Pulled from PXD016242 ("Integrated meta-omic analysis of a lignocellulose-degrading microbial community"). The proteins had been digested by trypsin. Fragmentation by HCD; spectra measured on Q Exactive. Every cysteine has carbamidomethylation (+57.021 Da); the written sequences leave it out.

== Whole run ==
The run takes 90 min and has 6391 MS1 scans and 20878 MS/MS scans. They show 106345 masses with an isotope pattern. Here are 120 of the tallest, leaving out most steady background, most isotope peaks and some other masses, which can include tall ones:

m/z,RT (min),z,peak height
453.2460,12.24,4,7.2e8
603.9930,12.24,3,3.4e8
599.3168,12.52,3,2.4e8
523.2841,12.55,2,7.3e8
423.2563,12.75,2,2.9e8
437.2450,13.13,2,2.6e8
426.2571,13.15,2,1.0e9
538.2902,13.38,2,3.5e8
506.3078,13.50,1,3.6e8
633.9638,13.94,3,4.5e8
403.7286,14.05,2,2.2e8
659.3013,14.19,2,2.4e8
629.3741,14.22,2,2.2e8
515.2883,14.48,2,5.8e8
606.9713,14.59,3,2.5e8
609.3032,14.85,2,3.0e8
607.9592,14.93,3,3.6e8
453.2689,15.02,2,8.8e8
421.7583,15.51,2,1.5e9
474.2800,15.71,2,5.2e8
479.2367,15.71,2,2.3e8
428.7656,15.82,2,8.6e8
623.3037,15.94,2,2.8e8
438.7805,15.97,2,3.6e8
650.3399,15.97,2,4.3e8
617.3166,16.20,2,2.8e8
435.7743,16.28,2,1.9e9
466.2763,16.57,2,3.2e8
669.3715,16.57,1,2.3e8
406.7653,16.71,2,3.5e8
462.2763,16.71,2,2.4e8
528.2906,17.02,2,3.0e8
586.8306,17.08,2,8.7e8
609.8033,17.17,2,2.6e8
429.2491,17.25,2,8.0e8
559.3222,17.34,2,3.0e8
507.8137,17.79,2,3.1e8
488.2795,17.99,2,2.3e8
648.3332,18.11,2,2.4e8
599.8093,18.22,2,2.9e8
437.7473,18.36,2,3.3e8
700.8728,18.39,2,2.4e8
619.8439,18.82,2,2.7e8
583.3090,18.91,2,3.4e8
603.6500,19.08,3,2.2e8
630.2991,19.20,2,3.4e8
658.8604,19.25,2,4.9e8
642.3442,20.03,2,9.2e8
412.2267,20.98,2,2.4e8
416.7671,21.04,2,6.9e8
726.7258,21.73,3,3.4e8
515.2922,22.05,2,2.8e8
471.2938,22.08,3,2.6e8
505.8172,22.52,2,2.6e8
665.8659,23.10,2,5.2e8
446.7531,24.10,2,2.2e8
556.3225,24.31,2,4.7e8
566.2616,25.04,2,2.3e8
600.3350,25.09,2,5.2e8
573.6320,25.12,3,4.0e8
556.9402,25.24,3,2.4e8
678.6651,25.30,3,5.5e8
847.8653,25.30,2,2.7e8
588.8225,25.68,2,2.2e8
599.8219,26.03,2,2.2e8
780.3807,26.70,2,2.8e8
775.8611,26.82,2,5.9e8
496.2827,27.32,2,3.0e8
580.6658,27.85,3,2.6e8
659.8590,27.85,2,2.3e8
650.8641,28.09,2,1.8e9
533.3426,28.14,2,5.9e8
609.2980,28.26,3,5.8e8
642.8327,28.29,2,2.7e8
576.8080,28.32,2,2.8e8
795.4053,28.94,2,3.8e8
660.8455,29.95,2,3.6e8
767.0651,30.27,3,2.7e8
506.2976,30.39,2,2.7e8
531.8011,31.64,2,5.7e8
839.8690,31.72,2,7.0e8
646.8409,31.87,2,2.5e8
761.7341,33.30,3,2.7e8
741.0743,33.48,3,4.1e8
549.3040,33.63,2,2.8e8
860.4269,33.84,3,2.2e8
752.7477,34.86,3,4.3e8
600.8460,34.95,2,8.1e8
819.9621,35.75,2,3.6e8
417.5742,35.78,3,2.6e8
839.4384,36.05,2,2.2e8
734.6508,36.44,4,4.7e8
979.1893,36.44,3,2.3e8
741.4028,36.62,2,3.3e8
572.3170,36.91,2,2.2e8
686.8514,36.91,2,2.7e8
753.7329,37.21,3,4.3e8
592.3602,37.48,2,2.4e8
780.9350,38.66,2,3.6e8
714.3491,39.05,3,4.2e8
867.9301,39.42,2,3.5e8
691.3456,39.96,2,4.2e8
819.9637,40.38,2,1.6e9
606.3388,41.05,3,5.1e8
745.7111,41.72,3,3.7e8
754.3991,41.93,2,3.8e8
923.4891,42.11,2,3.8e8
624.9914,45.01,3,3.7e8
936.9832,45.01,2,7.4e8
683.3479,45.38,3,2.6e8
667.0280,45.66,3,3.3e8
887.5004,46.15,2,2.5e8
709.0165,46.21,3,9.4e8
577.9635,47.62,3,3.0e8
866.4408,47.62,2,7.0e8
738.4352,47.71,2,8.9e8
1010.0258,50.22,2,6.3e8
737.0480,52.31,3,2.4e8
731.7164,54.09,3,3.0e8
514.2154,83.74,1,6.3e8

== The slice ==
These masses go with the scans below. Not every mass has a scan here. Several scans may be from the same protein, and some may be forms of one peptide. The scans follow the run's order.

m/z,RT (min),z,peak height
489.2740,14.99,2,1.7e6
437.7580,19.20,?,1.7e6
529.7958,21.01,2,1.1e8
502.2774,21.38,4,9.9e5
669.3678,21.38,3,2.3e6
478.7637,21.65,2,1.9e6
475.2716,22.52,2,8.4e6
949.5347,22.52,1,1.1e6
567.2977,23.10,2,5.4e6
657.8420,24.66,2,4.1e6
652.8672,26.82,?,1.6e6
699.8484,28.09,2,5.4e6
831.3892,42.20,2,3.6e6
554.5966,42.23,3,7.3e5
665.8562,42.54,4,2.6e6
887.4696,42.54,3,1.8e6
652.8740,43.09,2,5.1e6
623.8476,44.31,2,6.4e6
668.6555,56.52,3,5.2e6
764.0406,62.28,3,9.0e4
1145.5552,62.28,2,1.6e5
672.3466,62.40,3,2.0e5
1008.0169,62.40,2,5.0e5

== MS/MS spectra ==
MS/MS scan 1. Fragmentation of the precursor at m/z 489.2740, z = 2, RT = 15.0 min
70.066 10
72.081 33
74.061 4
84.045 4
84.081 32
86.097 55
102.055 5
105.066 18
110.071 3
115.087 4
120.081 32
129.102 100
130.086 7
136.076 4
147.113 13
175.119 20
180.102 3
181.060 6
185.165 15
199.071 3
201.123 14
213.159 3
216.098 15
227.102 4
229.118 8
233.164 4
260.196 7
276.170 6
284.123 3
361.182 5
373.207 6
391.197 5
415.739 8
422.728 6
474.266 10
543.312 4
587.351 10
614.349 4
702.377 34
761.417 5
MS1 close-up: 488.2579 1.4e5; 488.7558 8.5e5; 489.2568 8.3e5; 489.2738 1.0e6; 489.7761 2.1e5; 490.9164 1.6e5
Fragment annotation: 86.097 [imm L/I]; 702.377 [y6]; 120.081 [imm F]; 84.081 [imm K-17]; 175.119 [y1]; 587.351 [y5]; 474.266 [y4]; 415.739 [y7^2]; 276.170 [b2]; 361.182 [y3]; 391.197 [b3]
Assignment: FKDIIADR
Match confidence: 0.99
From: Aminotransferase class V (TEPIRE1_1470, F4LUX8, Tepidanaerobacter acetatoxydans)

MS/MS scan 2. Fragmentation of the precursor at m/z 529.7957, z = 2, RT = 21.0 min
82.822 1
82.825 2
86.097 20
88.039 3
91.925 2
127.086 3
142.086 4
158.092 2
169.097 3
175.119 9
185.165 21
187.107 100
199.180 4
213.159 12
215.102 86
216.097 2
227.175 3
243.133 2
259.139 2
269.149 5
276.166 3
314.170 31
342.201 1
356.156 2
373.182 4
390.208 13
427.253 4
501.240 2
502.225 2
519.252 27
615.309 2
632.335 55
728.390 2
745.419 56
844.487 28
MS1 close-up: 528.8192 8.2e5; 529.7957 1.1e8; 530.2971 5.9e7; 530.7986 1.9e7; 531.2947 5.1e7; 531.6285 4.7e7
Fragment annotation: 187.107 [a2]; 215.102 [b2]; 745.419 [y7]; 632.335 [y6]; 314.170 [b3]; 844.487 [y8]; 519.252 [y5]; 185.165 [int(VL-28)]; 86.097 [imm L/I]; 213.159 [int(VL)]; 175.119 [y1]; 199.180 [int(LI-28)]; 427.253 [b4]; 88.039 [a1]; 227.175 [int(LI)]; 615.309 [y6-17]; 158.092 [y1-17]; 502.225 [y5-17]; 728.390 [y7-17]; 501.240 [y5-18]; 342.201 [int(LID)]
Assignment: DVVLIDTAGR
Match confidence: 0.50
Runners-up: DVVIIDTAGR (0.50)
The I/L forms fit the peaks equally well.
From: Signal recognition particle receptor FtsY (ftsY, A0A7J4MWZ2, Methanothermobacter thermautotrophicus)

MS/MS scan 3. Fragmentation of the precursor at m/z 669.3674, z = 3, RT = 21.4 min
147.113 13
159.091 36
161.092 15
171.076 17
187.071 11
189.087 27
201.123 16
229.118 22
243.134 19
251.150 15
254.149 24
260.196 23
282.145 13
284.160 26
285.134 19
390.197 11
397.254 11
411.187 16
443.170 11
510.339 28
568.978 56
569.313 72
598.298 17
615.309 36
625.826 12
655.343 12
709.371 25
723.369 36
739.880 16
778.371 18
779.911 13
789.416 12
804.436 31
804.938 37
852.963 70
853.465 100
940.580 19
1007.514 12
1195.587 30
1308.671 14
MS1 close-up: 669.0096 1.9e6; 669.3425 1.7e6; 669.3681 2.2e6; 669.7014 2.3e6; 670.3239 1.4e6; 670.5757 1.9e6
Fragment annotation: 853.465 [y16^2 iso1]; 569.313 [y16^3 iso1]; 852.963 [y16^2]; 568.978 [y16^3]; 804.938 [y15^2 iso1]; 804.436 [y15^2]; 510.339 [y4]; 189.087 [b2]; 284.160 [b3-18]; 260.196 [y2]; 171.076 [b2-18]; 739.880 [b15-18^2]; 161.092 [a2]; 147.113 [y1]; 443.170 [int(PGGCA)]; 397.254 [y3]
Assignment: TSLPGGCAIGTRPIDLHLK
Match confidence: 0.90
From: UDP-N-acetylglucosamine 1-carboxyvinyltransferase (murA, A0A1H2R0B2, Tepidimicrobium xylanilyticum)

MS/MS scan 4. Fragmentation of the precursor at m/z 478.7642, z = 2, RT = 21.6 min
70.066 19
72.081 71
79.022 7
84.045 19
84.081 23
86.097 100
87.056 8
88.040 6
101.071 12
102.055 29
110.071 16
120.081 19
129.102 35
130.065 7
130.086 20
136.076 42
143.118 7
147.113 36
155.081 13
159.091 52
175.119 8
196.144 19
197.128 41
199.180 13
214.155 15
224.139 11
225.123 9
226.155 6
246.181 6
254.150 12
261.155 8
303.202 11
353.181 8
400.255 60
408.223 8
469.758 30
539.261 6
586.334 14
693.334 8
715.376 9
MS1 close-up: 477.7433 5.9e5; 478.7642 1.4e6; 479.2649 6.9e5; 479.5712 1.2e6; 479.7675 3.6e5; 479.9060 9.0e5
Fragment annotation: 86.097 [imm L/I]; 72.081 [imm V]; 400.255 [y4]; 159.091 [imm W]; 147.113 [y1]; 129.102 [y1-18]; 469.758 [precursor-18^2]; 102.055 [imm E]; 84.081 [imm K-17]; 130.086 [y1-17]; 84.045 [imm E-18]; 70.066 [imm P]; 214.155 [a2]; 586.334 [y5]; 155.081 [int(PG)]; 254.150 [int(PGV)]; 101.071 [a1]; 224.139 [b2-18]; 303.202 [y3]; 715.376 [y6]; 225.123 [b2-17]; 353.181 [b3-18]; 693.334 [b6-18]; 246.181 [y2]; 539.261 [b4-18]
Assignment: QIEWPGVK
Match confidence: 0.99
From: Sugar ABC transporter substrate-binding protein (Cst_c08340, L7VQI8, Thermoclostridium stercorarium)

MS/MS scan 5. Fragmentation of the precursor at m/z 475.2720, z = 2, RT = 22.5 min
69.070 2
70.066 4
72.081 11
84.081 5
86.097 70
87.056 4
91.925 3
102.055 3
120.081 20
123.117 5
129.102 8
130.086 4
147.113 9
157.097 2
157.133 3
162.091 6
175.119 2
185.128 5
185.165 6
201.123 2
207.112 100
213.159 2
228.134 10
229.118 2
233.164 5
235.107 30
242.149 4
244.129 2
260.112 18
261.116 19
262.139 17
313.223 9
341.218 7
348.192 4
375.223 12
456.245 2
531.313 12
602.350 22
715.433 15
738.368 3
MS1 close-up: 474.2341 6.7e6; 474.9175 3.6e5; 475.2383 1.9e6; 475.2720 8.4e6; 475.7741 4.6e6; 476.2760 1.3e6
Fragment annotation: 207.112 [a2]; 86.097 [imm L/I]; 235.107 [b2]; 602.350 [y6]; 120.081 [imm F]; 262.139 [y2]; 715.433 [y7]; 375.223 [y3]; 531.313 [y5]; 72.081 [imm V]; 228.134 [int(AGV)]; 147.113 [y1]; 129.102 [y1-18]; 341.218 [int(IAGV)]; 185.165 [int(VI-28)]; 185.128 [int(IA)]; 84.081 [imm K-17]; 242.149 [int(IAG)]; 130.086 [y1-17]; 348.192 [b3]; 157.133 [int(IA-28)]; 244.129 [y2-18]; 157.097 [int(GV)]; 229.118 [int(ID)]; 201.123 [int(ID-28)]; 213.159 [int(VI)]
Assignment: SFIAGVIDK
Match confidence: 0.99
From: Glutamine synthetase (Cthe_0202, A3DBW4, Acetivibrio thermocellus)

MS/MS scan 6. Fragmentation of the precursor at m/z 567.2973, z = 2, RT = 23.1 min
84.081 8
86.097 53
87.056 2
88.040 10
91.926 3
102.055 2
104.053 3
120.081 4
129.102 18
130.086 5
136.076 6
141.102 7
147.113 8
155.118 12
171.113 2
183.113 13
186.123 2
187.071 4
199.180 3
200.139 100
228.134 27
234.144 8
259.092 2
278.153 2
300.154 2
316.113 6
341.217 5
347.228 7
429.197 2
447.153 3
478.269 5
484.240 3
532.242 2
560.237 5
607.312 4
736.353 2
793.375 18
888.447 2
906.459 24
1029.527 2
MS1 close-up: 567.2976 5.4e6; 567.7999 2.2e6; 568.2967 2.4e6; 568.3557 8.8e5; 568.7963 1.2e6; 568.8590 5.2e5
Fragment annotation: 200.139 [a2]; 86.097 [imm L/I]; 228.134 [b2]; 906.459 [y8]; 793.375 [y7]; 129.102 [y1-18]; 234.144 [y2]; 84.081 [imm K-17]; 147.113 [y1]; 347.228 [y3]; 316.113 [int(GEE)]; 478.269 [y4]; 130.086 [y1-17]; 341.217 [b3]; 187.071 [int(GE)]; 607.312 [y5]; 447.153 [int(GEEM)]; 104.053 [imm M]; 87.056 [a1]; 102.055 [imm E]; 300.154 [int(LGE)]; 171.113 [int(LG)]; 429.197 [int(LGEE)]; 736.353 [y6]; 888.447 [y8-18]; 259.092 [int(EE)]
Assignment: NILGEEMLSK
Match confidence: 0.99
From: Glutamine synthetase (Cthe_0202, A3DBW4, Acetivibrio thermocellus)

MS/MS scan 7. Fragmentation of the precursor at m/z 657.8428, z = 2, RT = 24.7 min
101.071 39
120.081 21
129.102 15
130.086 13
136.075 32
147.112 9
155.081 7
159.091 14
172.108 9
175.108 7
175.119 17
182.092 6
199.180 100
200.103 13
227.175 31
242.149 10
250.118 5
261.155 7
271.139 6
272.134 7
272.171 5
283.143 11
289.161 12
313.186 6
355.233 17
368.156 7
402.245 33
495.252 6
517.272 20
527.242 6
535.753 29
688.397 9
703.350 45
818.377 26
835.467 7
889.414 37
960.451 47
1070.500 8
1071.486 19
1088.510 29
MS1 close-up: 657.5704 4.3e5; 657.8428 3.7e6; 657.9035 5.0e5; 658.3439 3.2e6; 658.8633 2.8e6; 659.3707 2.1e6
Fragment annotation: 199.180 [a2]; 960.451 [y8]; 703.350 [y5]; 101.071 [imm Q]; 889.414 [y7]; 402.245 [y3]; 227.175 [b2]; 535.753 [y9-18^2]; 1088.510 [y9]; 818.377 [y6]; 517.272 [y4]; 1071.486 [y9-17]; 355.233 [b3]; 175.119 [y1]; 159.091 [imm W]; 200.103 [int(QA)]; 289.161 [y2]; 242.149 [int(IQ)]; 172.108 [int(QA-28)]; 1070.500 [y9-18]; 272.134 [y2-17]; 271.139 [int(QAA)]; 313.186 [int(IQA)]
Assignment: LIQAADWDINR
Match confidence: 0.99
From: ATP-dependent Clp protease ATP-binding subunit ClpX (clpX, B5Y8Q7, Coprothermobacter proteolyticus)

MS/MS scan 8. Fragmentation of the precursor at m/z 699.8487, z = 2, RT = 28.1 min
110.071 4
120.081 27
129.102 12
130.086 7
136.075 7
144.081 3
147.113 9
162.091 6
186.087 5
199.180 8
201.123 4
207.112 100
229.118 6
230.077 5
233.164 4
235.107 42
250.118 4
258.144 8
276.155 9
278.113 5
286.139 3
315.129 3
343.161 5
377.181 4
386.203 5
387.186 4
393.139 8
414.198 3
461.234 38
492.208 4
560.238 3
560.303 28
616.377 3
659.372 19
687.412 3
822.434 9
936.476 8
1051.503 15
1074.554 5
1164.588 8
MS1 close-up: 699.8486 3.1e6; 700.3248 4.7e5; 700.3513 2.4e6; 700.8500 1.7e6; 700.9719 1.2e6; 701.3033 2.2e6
Fragment annotation: 207.112 [a2]; 235.107 [b2]; 461.234 [y4]; 560.303 [y5]; 120.081 [imm F]; 659.372 [y6]; 1051.503 [y9]; 129.102 [y1-18]; 822.434 [y7]; 276.155 [y2]; 147.113 [y1]; 1164.588 [y10]; 936.476 [y8]; 258.144 [y2-18]; 393.139 [int(DNY)]; 136.075 [imm Y]; 130.086 [y1-17]; 229.118 [int(LD)]; 230.077 [int(DN)]; 343.161 [int(LDN)]; 186.087 [int(GQ)]; 278.113 [int(NY)]; 386.203 [y3-18]; 387.186 [y3-17]; 492.208 [int(DNYV)]; 377.181 [int(NYV)]; 250.118 [int(NY-28)]; 201.123 [int(LD-28)]; 414.198 [int(VGQE)]; 315.129 [int(GQE)]; 560.238 [b5-17]
Assignment: SFLDNYVVGQEK
Match confidence: 0.99
From: ATP-dependent Clp protease ATP-binding subunit ClpX (clpX, B5Y8Q7, Coprothermobacter proteolyticus)

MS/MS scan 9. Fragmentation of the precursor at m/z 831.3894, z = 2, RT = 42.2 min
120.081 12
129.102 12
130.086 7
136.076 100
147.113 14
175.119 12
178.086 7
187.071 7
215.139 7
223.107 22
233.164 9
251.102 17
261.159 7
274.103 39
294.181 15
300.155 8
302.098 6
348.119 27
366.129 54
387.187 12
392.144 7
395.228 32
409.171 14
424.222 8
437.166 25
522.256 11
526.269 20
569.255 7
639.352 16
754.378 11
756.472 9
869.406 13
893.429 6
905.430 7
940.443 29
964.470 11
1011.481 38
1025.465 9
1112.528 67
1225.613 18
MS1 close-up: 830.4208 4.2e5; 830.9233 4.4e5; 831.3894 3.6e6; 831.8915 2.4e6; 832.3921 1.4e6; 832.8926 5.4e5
Fragment annotation: 136.076 [imm Y]; 1112.528 [y10]; 366.129 [b3]; 274.103 [int(SDA)]; 1011.481 [y9]; 395.228 [y3]; 940.443 [y8]; 348.119 [b3-18]; 437.166 [b4]; 223.107 [a2]; 526.269 [y4]; 1225.613 [y11]; 251.102 [b2]; 639.352 [y5]; 294.181 [y2]; 147.113 [y1]; 409.171 [a4]; 869.406 [y7]; 387.187 [int(SDAL)]; 129.102 [y1-18]; 120.081 [imm F]; 754.378 [y6]; 300.155 [int(DAL)]; 215.139 [int(LT)]; 130.086 [y1-17]; 187.071 [int(DA)]; 302.098 [int(ADD)]
Assignment: YSDALTAADDLMTFK
Match confidence: 0.99
From: Glutamine synthetase (Cthe_0202, A3DBW4, Acetivibrio thermocellus)

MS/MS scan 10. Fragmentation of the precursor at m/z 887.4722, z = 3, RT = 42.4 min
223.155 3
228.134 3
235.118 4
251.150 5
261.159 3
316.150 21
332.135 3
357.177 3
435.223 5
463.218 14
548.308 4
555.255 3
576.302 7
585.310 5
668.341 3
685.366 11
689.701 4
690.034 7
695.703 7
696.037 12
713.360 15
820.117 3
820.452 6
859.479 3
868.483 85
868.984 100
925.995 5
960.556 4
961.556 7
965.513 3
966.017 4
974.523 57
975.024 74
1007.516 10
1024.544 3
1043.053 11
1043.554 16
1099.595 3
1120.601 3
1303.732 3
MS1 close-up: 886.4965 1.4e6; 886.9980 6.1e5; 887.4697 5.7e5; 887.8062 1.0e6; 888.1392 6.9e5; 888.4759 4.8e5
Fragment annotation: 868.984 [y15^2 iso1]; 868.483 [y15^2]; 975.024 [y17^2 iso1]; 974.523 [y17^2]; 316.150 [b3]; 1043.554 [y18^2 iso1]; 713.360 [b6]; 463.218 [b4]; 685.366 [a6]; 1043.053 [y18^2]; 1007.516 [y8-17]; 576.302 [b5]; 820.452 [y21^3 iso1]; 585.310 [y5]; 435.223 [a4]; 925.995 [y16^2]; 251.150 [int(LH)]; 235.118 [int(HP)]; 548.308 [a5]; 966.017 [y17-17^2]; 1099.595 [y19^2]; 261.159 [int(LF)]; 1120.601 [y9-17]; 859.479 [y15-18^2]; 223.155 [int(LH-28)]; 965.513 [y17-18^2]; 1024.544 [y8]; 820.117 [y21^3]
Assignment: SDLFLHPDPSTLSILPWRPQQGR
Match confidence: 0.90
From: Glutamine synthetase (Cthe_0202, A3DBW4, Acetivibrio thermocellus)

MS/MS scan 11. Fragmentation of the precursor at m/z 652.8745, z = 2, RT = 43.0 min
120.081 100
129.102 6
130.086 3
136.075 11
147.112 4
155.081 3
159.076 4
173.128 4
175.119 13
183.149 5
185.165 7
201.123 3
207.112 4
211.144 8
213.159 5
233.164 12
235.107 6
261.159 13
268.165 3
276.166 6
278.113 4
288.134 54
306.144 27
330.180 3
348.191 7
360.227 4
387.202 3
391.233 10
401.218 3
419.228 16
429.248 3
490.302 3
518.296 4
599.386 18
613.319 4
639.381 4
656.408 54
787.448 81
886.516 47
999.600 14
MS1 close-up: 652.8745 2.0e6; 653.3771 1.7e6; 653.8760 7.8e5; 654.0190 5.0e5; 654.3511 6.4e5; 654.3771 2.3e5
Fragment annotation: 120.081 [imm F]; 787.448 [y7]; 656.408 [y6]; 288.134 [b3-18]; 886.516 [y8]; 306.144 [b3]; 599.386 [y5]; 419.228 [b4]; 999.600 [y9]; 175.119 [y1]; 261.159 [int(FL)]; 233.164 [int(FL-28)]; 391.233 [a4]; 211.144 [int(PL)]; 185.165 [int(LV-28)]; 348.191 [int(SFL)]; 235.107 [int(SF)]; 276.166 [y2]; 213.159 [int(LV)]; 183.149 [int(PL-28)]; 518.296 [b5]; 159.076 [b2]; 207.112 [int(SF-28)]; 360.227 [int(FLV)]; 639.381 [y6-17]; 330.180 [int(SFL-18)]; 490.302 [a5]; 155.081 [int(GP)]; 268.165 [int(GPL)]; 401.218 [b4-18]
Assignment: ASFLVMGPLLTR
Match confidence: 0.99
From: UDP-N-acetylglucosamine 1-carboxyvinyltransferase (murA, A0A1H2R0B2, Tepidimicrobium xylanilyticum)

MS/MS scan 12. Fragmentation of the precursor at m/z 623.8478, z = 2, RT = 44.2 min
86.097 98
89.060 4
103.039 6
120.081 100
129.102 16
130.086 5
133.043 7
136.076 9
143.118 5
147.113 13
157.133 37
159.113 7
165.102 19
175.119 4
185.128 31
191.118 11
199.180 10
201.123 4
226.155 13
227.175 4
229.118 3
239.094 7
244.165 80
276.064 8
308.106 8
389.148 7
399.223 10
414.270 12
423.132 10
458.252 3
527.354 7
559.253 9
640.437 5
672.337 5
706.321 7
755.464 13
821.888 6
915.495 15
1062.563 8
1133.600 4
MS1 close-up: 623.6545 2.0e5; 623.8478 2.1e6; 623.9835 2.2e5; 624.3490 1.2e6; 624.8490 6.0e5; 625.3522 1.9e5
Fragment annotation: 120.081 [imm F]; 86.097 [imm L/I]; 244.165 [y2]; 157.133 [a2]; 185.128 [b2]; 129.102 [y1-18]; 915.495 [y8]; 147.113 [y1]; 755.464 [y7]; 226.155 [y2-18]; 414.270 [y4]; 399.223 [int(DILG)]; 423.132 [int(FCD)]; 199.180 [int(IL-28)]; 1062.563 [y9]; 276.064 [int(CD)]; 308.106 [int(FC)]; 527.354 [y5]; 389.148 [int(CDI)]; 133.043 [imm C(cam)]; 640.437 [y6]; 130.086 [y1-17]; 201.123 [int(DI-28)]; 1133.600 [y10]; 227.175 [int(IL)]; 458.252 [y8^2]; 229.118 [int(DI)]
Assignment: LAFCDILGIPK
Match confidence: 0.99
From: Glutamine synthetase (Cthe_0202, A3DBW4, Acetivibrio thermocellus)

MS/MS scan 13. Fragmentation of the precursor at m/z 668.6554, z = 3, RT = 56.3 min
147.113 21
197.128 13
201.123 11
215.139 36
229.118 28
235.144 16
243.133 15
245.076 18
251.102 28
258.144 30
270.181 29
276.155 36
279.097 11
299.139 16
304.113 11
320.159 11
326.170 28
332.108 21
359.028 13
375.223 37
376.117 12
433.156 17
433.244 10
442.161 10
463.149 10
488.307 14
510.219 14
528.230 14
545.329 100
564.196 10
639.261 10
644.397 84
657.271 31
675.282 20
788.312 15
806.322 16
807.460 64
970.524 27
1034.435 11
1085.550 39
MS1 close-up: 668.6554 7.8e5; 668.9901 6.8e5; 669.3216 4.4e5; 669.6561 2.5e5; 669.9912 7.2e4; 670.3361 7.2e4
Fragment annotation: no ion series assigned
Assignment: none found

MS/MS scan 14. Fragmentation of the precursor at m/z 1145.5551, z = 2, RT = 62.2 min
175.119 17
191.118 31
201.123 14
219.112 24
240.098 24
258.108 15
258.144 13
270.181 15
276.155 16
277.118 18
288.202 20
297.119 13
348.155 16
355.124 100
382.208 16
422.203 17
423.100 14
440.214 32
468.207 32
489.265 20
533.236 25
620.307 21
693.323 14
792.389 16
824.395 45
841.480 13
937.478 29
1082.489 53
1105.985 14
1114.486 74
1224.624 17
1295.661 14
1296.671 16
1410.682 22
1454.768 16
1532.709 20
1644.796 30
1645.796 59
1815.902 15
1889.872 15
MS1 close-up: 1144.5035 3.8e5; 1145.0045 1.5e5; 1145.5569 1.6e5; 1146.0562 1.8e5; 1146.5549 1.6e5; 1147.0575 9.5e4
Fragment annotation: 1645.796 [y15 iso1]; 824.395 [y7]; 191.118 [a2]; 1644.796 [y15]; 937.478 [y8]; 533.236 [b5]; 219.112 [b2]; 1410.682 [y13]; 620.307 [y5]; 489.265 [y4]; 1224.624 [y11]; 276.155 [y2]; 348.155 [b3]; 1296.671 [y12 iso1]; 1295.661 [y12]; 258.144 [y2-18]
Assignment: AFEQGISFDASSILGFMNVEK
Match confidence: 0.99
From: Glutamine synthetase (Cthe_0202, A3DBW4, Acetivibrio thermocellus)

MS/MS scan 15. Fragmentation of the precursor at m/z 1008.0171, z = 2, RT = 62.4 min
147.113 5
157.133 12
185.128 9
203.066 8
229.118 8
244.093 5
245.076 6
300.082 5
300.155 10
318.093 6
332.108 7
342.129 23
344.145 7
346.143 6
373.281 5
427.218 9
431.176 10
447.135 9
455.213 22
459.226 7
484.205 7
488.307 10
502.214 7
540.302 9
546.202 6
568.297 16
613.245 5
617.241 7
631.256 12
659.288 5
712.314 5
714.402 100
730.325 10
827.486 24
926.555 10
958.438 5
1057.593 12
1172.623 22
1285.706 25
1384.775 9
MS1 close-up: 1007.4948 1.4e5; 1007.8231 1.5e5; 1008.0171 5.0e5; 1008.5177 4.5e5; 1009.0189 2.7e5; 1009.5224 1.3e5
Fragment annotation: 714.402 [y6]; 1285.706 [y11]; 827.486 [y7]; 342.129 [int(PED)]; 1172.623 [y10]; 455.213 [int(IPED)]; 568.297 [int(PEDLL)]; 631.256 [b6]; 1057.593 [y9]; 157.133 [a2]; 926.555 [y8]; 431.176 [int(LDSD)]; 488.307 [y4]; 300.155 [b3]; 730.325 [b7]; 1384.775 [y12]; 185.128 [b2]; 447.135 [int(DSDE)]; 229.118 [int(LD)]; 203.066 [int(DS)]; 484.205 [b5-18]; 332.108 [int(SDE)]; 344.145 [int(DEV)]; 502.214 [b5]; 459.226 [int(VLDM)]; 318.093 [int(DSD)]; 245.076 [int(DE)]; 346.143 [int(DMV)]; 373.281 [y3]; 147.113 [y1]; 613.245 [b6-18]; 300.082 [int(DSD-18)]; 712.314 [b7-18]; 958.438 [b9]
Assignment: ALDSDEVLDMVIPEDLLK
Match confidence: 0.99
From: ATP-dependent Clp protease ATP-binding subunit ClpX (clpX, B5Y8Q7, Coprothermobacter proteolyticus)

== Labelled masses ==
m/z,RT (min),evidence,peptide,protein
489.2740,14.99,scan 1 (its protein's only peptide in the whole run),FKDIIADR,Aminotransferase class V (F4LUX8) (rests on one peptide)
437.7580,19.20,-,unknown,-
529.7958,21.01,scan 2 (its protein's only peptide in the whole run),DVVLIDTAGR (I or L uncertain),ftsY (rests on one peptide)
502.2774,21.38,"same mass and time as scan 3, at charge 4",TSLPGGCAIGTRPIDLHLK,murA
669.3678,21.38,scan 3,TSLPGGCAIGTRPIDLHLK,murA
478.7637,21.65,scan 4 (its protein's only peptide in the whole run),QIEWPGVK,Sugar ABC transporter substrate-binding protein (L7VQI8) (rests on one peptide)
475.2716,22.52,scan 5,SFIAGVIDK,Glutamine synthetase (A3DBW4)
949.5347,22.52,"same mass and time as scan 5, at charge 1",SFIAGVIDK,Glutamine synthetase (A3DBW4)
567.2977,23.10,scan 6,NILGEEMLSK,Glutamine synthetase (A3DBW4)
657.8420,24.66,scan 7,LIQAADWDINR,clpX
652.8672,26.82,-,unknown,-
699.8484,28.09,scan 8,SFLDNYVVGQEK,clpX
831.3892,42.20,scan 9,YSDALTAADDLMTFK,Glutamine synthetase (A3DBW4)
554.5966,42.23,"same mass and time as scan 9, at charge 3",YSDALTAADDLMTFK,Glutamine synthetase (A3DBW4)
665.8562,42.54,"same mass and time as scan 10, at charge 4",SDLFLHPDPSTLSILPWRPQQGR,Glutamine synthetase (A3DBW4)
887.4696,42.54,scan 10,SDLFLHPDPSTLSILPWRPQQGR,Glutamine synthetase (A3DBW4)
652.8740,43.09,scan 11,ASFLVMGPLLTR,murA
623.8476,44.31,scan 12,LAFCDILGIPK,Glutamine synthetase (A3DBW4)
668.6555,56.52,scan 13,unknown,-
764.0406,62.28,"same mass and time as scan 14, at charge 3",AFEQGISFDASSILGFMNVEK,Glutamine synthetase (A3DBW4)
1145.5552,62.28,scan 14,AFEQGISFDASSILGFMNVEK,Glutamine synthetase (A3DBW4)
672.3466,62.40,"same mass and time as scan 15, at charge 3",ALDSDEVLDMVIPEDLLK,clpX
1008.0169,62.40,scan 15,ALDSDEVLDMVIPEDLLK,clpX

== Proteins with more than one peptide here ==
- Scans 3 and 11: 2 peptides of UDP-N-acetylglucosamine 1-carboxyvinyltransferase (murA, A0A1H2R0B2, Tepidimicrobium xylanilyticum). These scans cover residues 94-105 and 111-129 of its 416 residues.
- Scans 5, 6, 9, 10, 12 and 14: 6 peptides of Glutamine synthetase (Cthe_0202, A3DBW4, Acetivibrio thermocellus). These scans cover residues 24-34, 46-89, 201-215, 270-278 and 401-410 of its 440 residues.
- Scans 7, 8 and 15: 3 peptides of ATP-dependent Clp protease ATP-binding subunit ClpX (clpX, B5Y8Q7, Coprothermobacter proteolyticus). These scans cover residues 66-77, 161-171 and 271-288 of its 417 residues.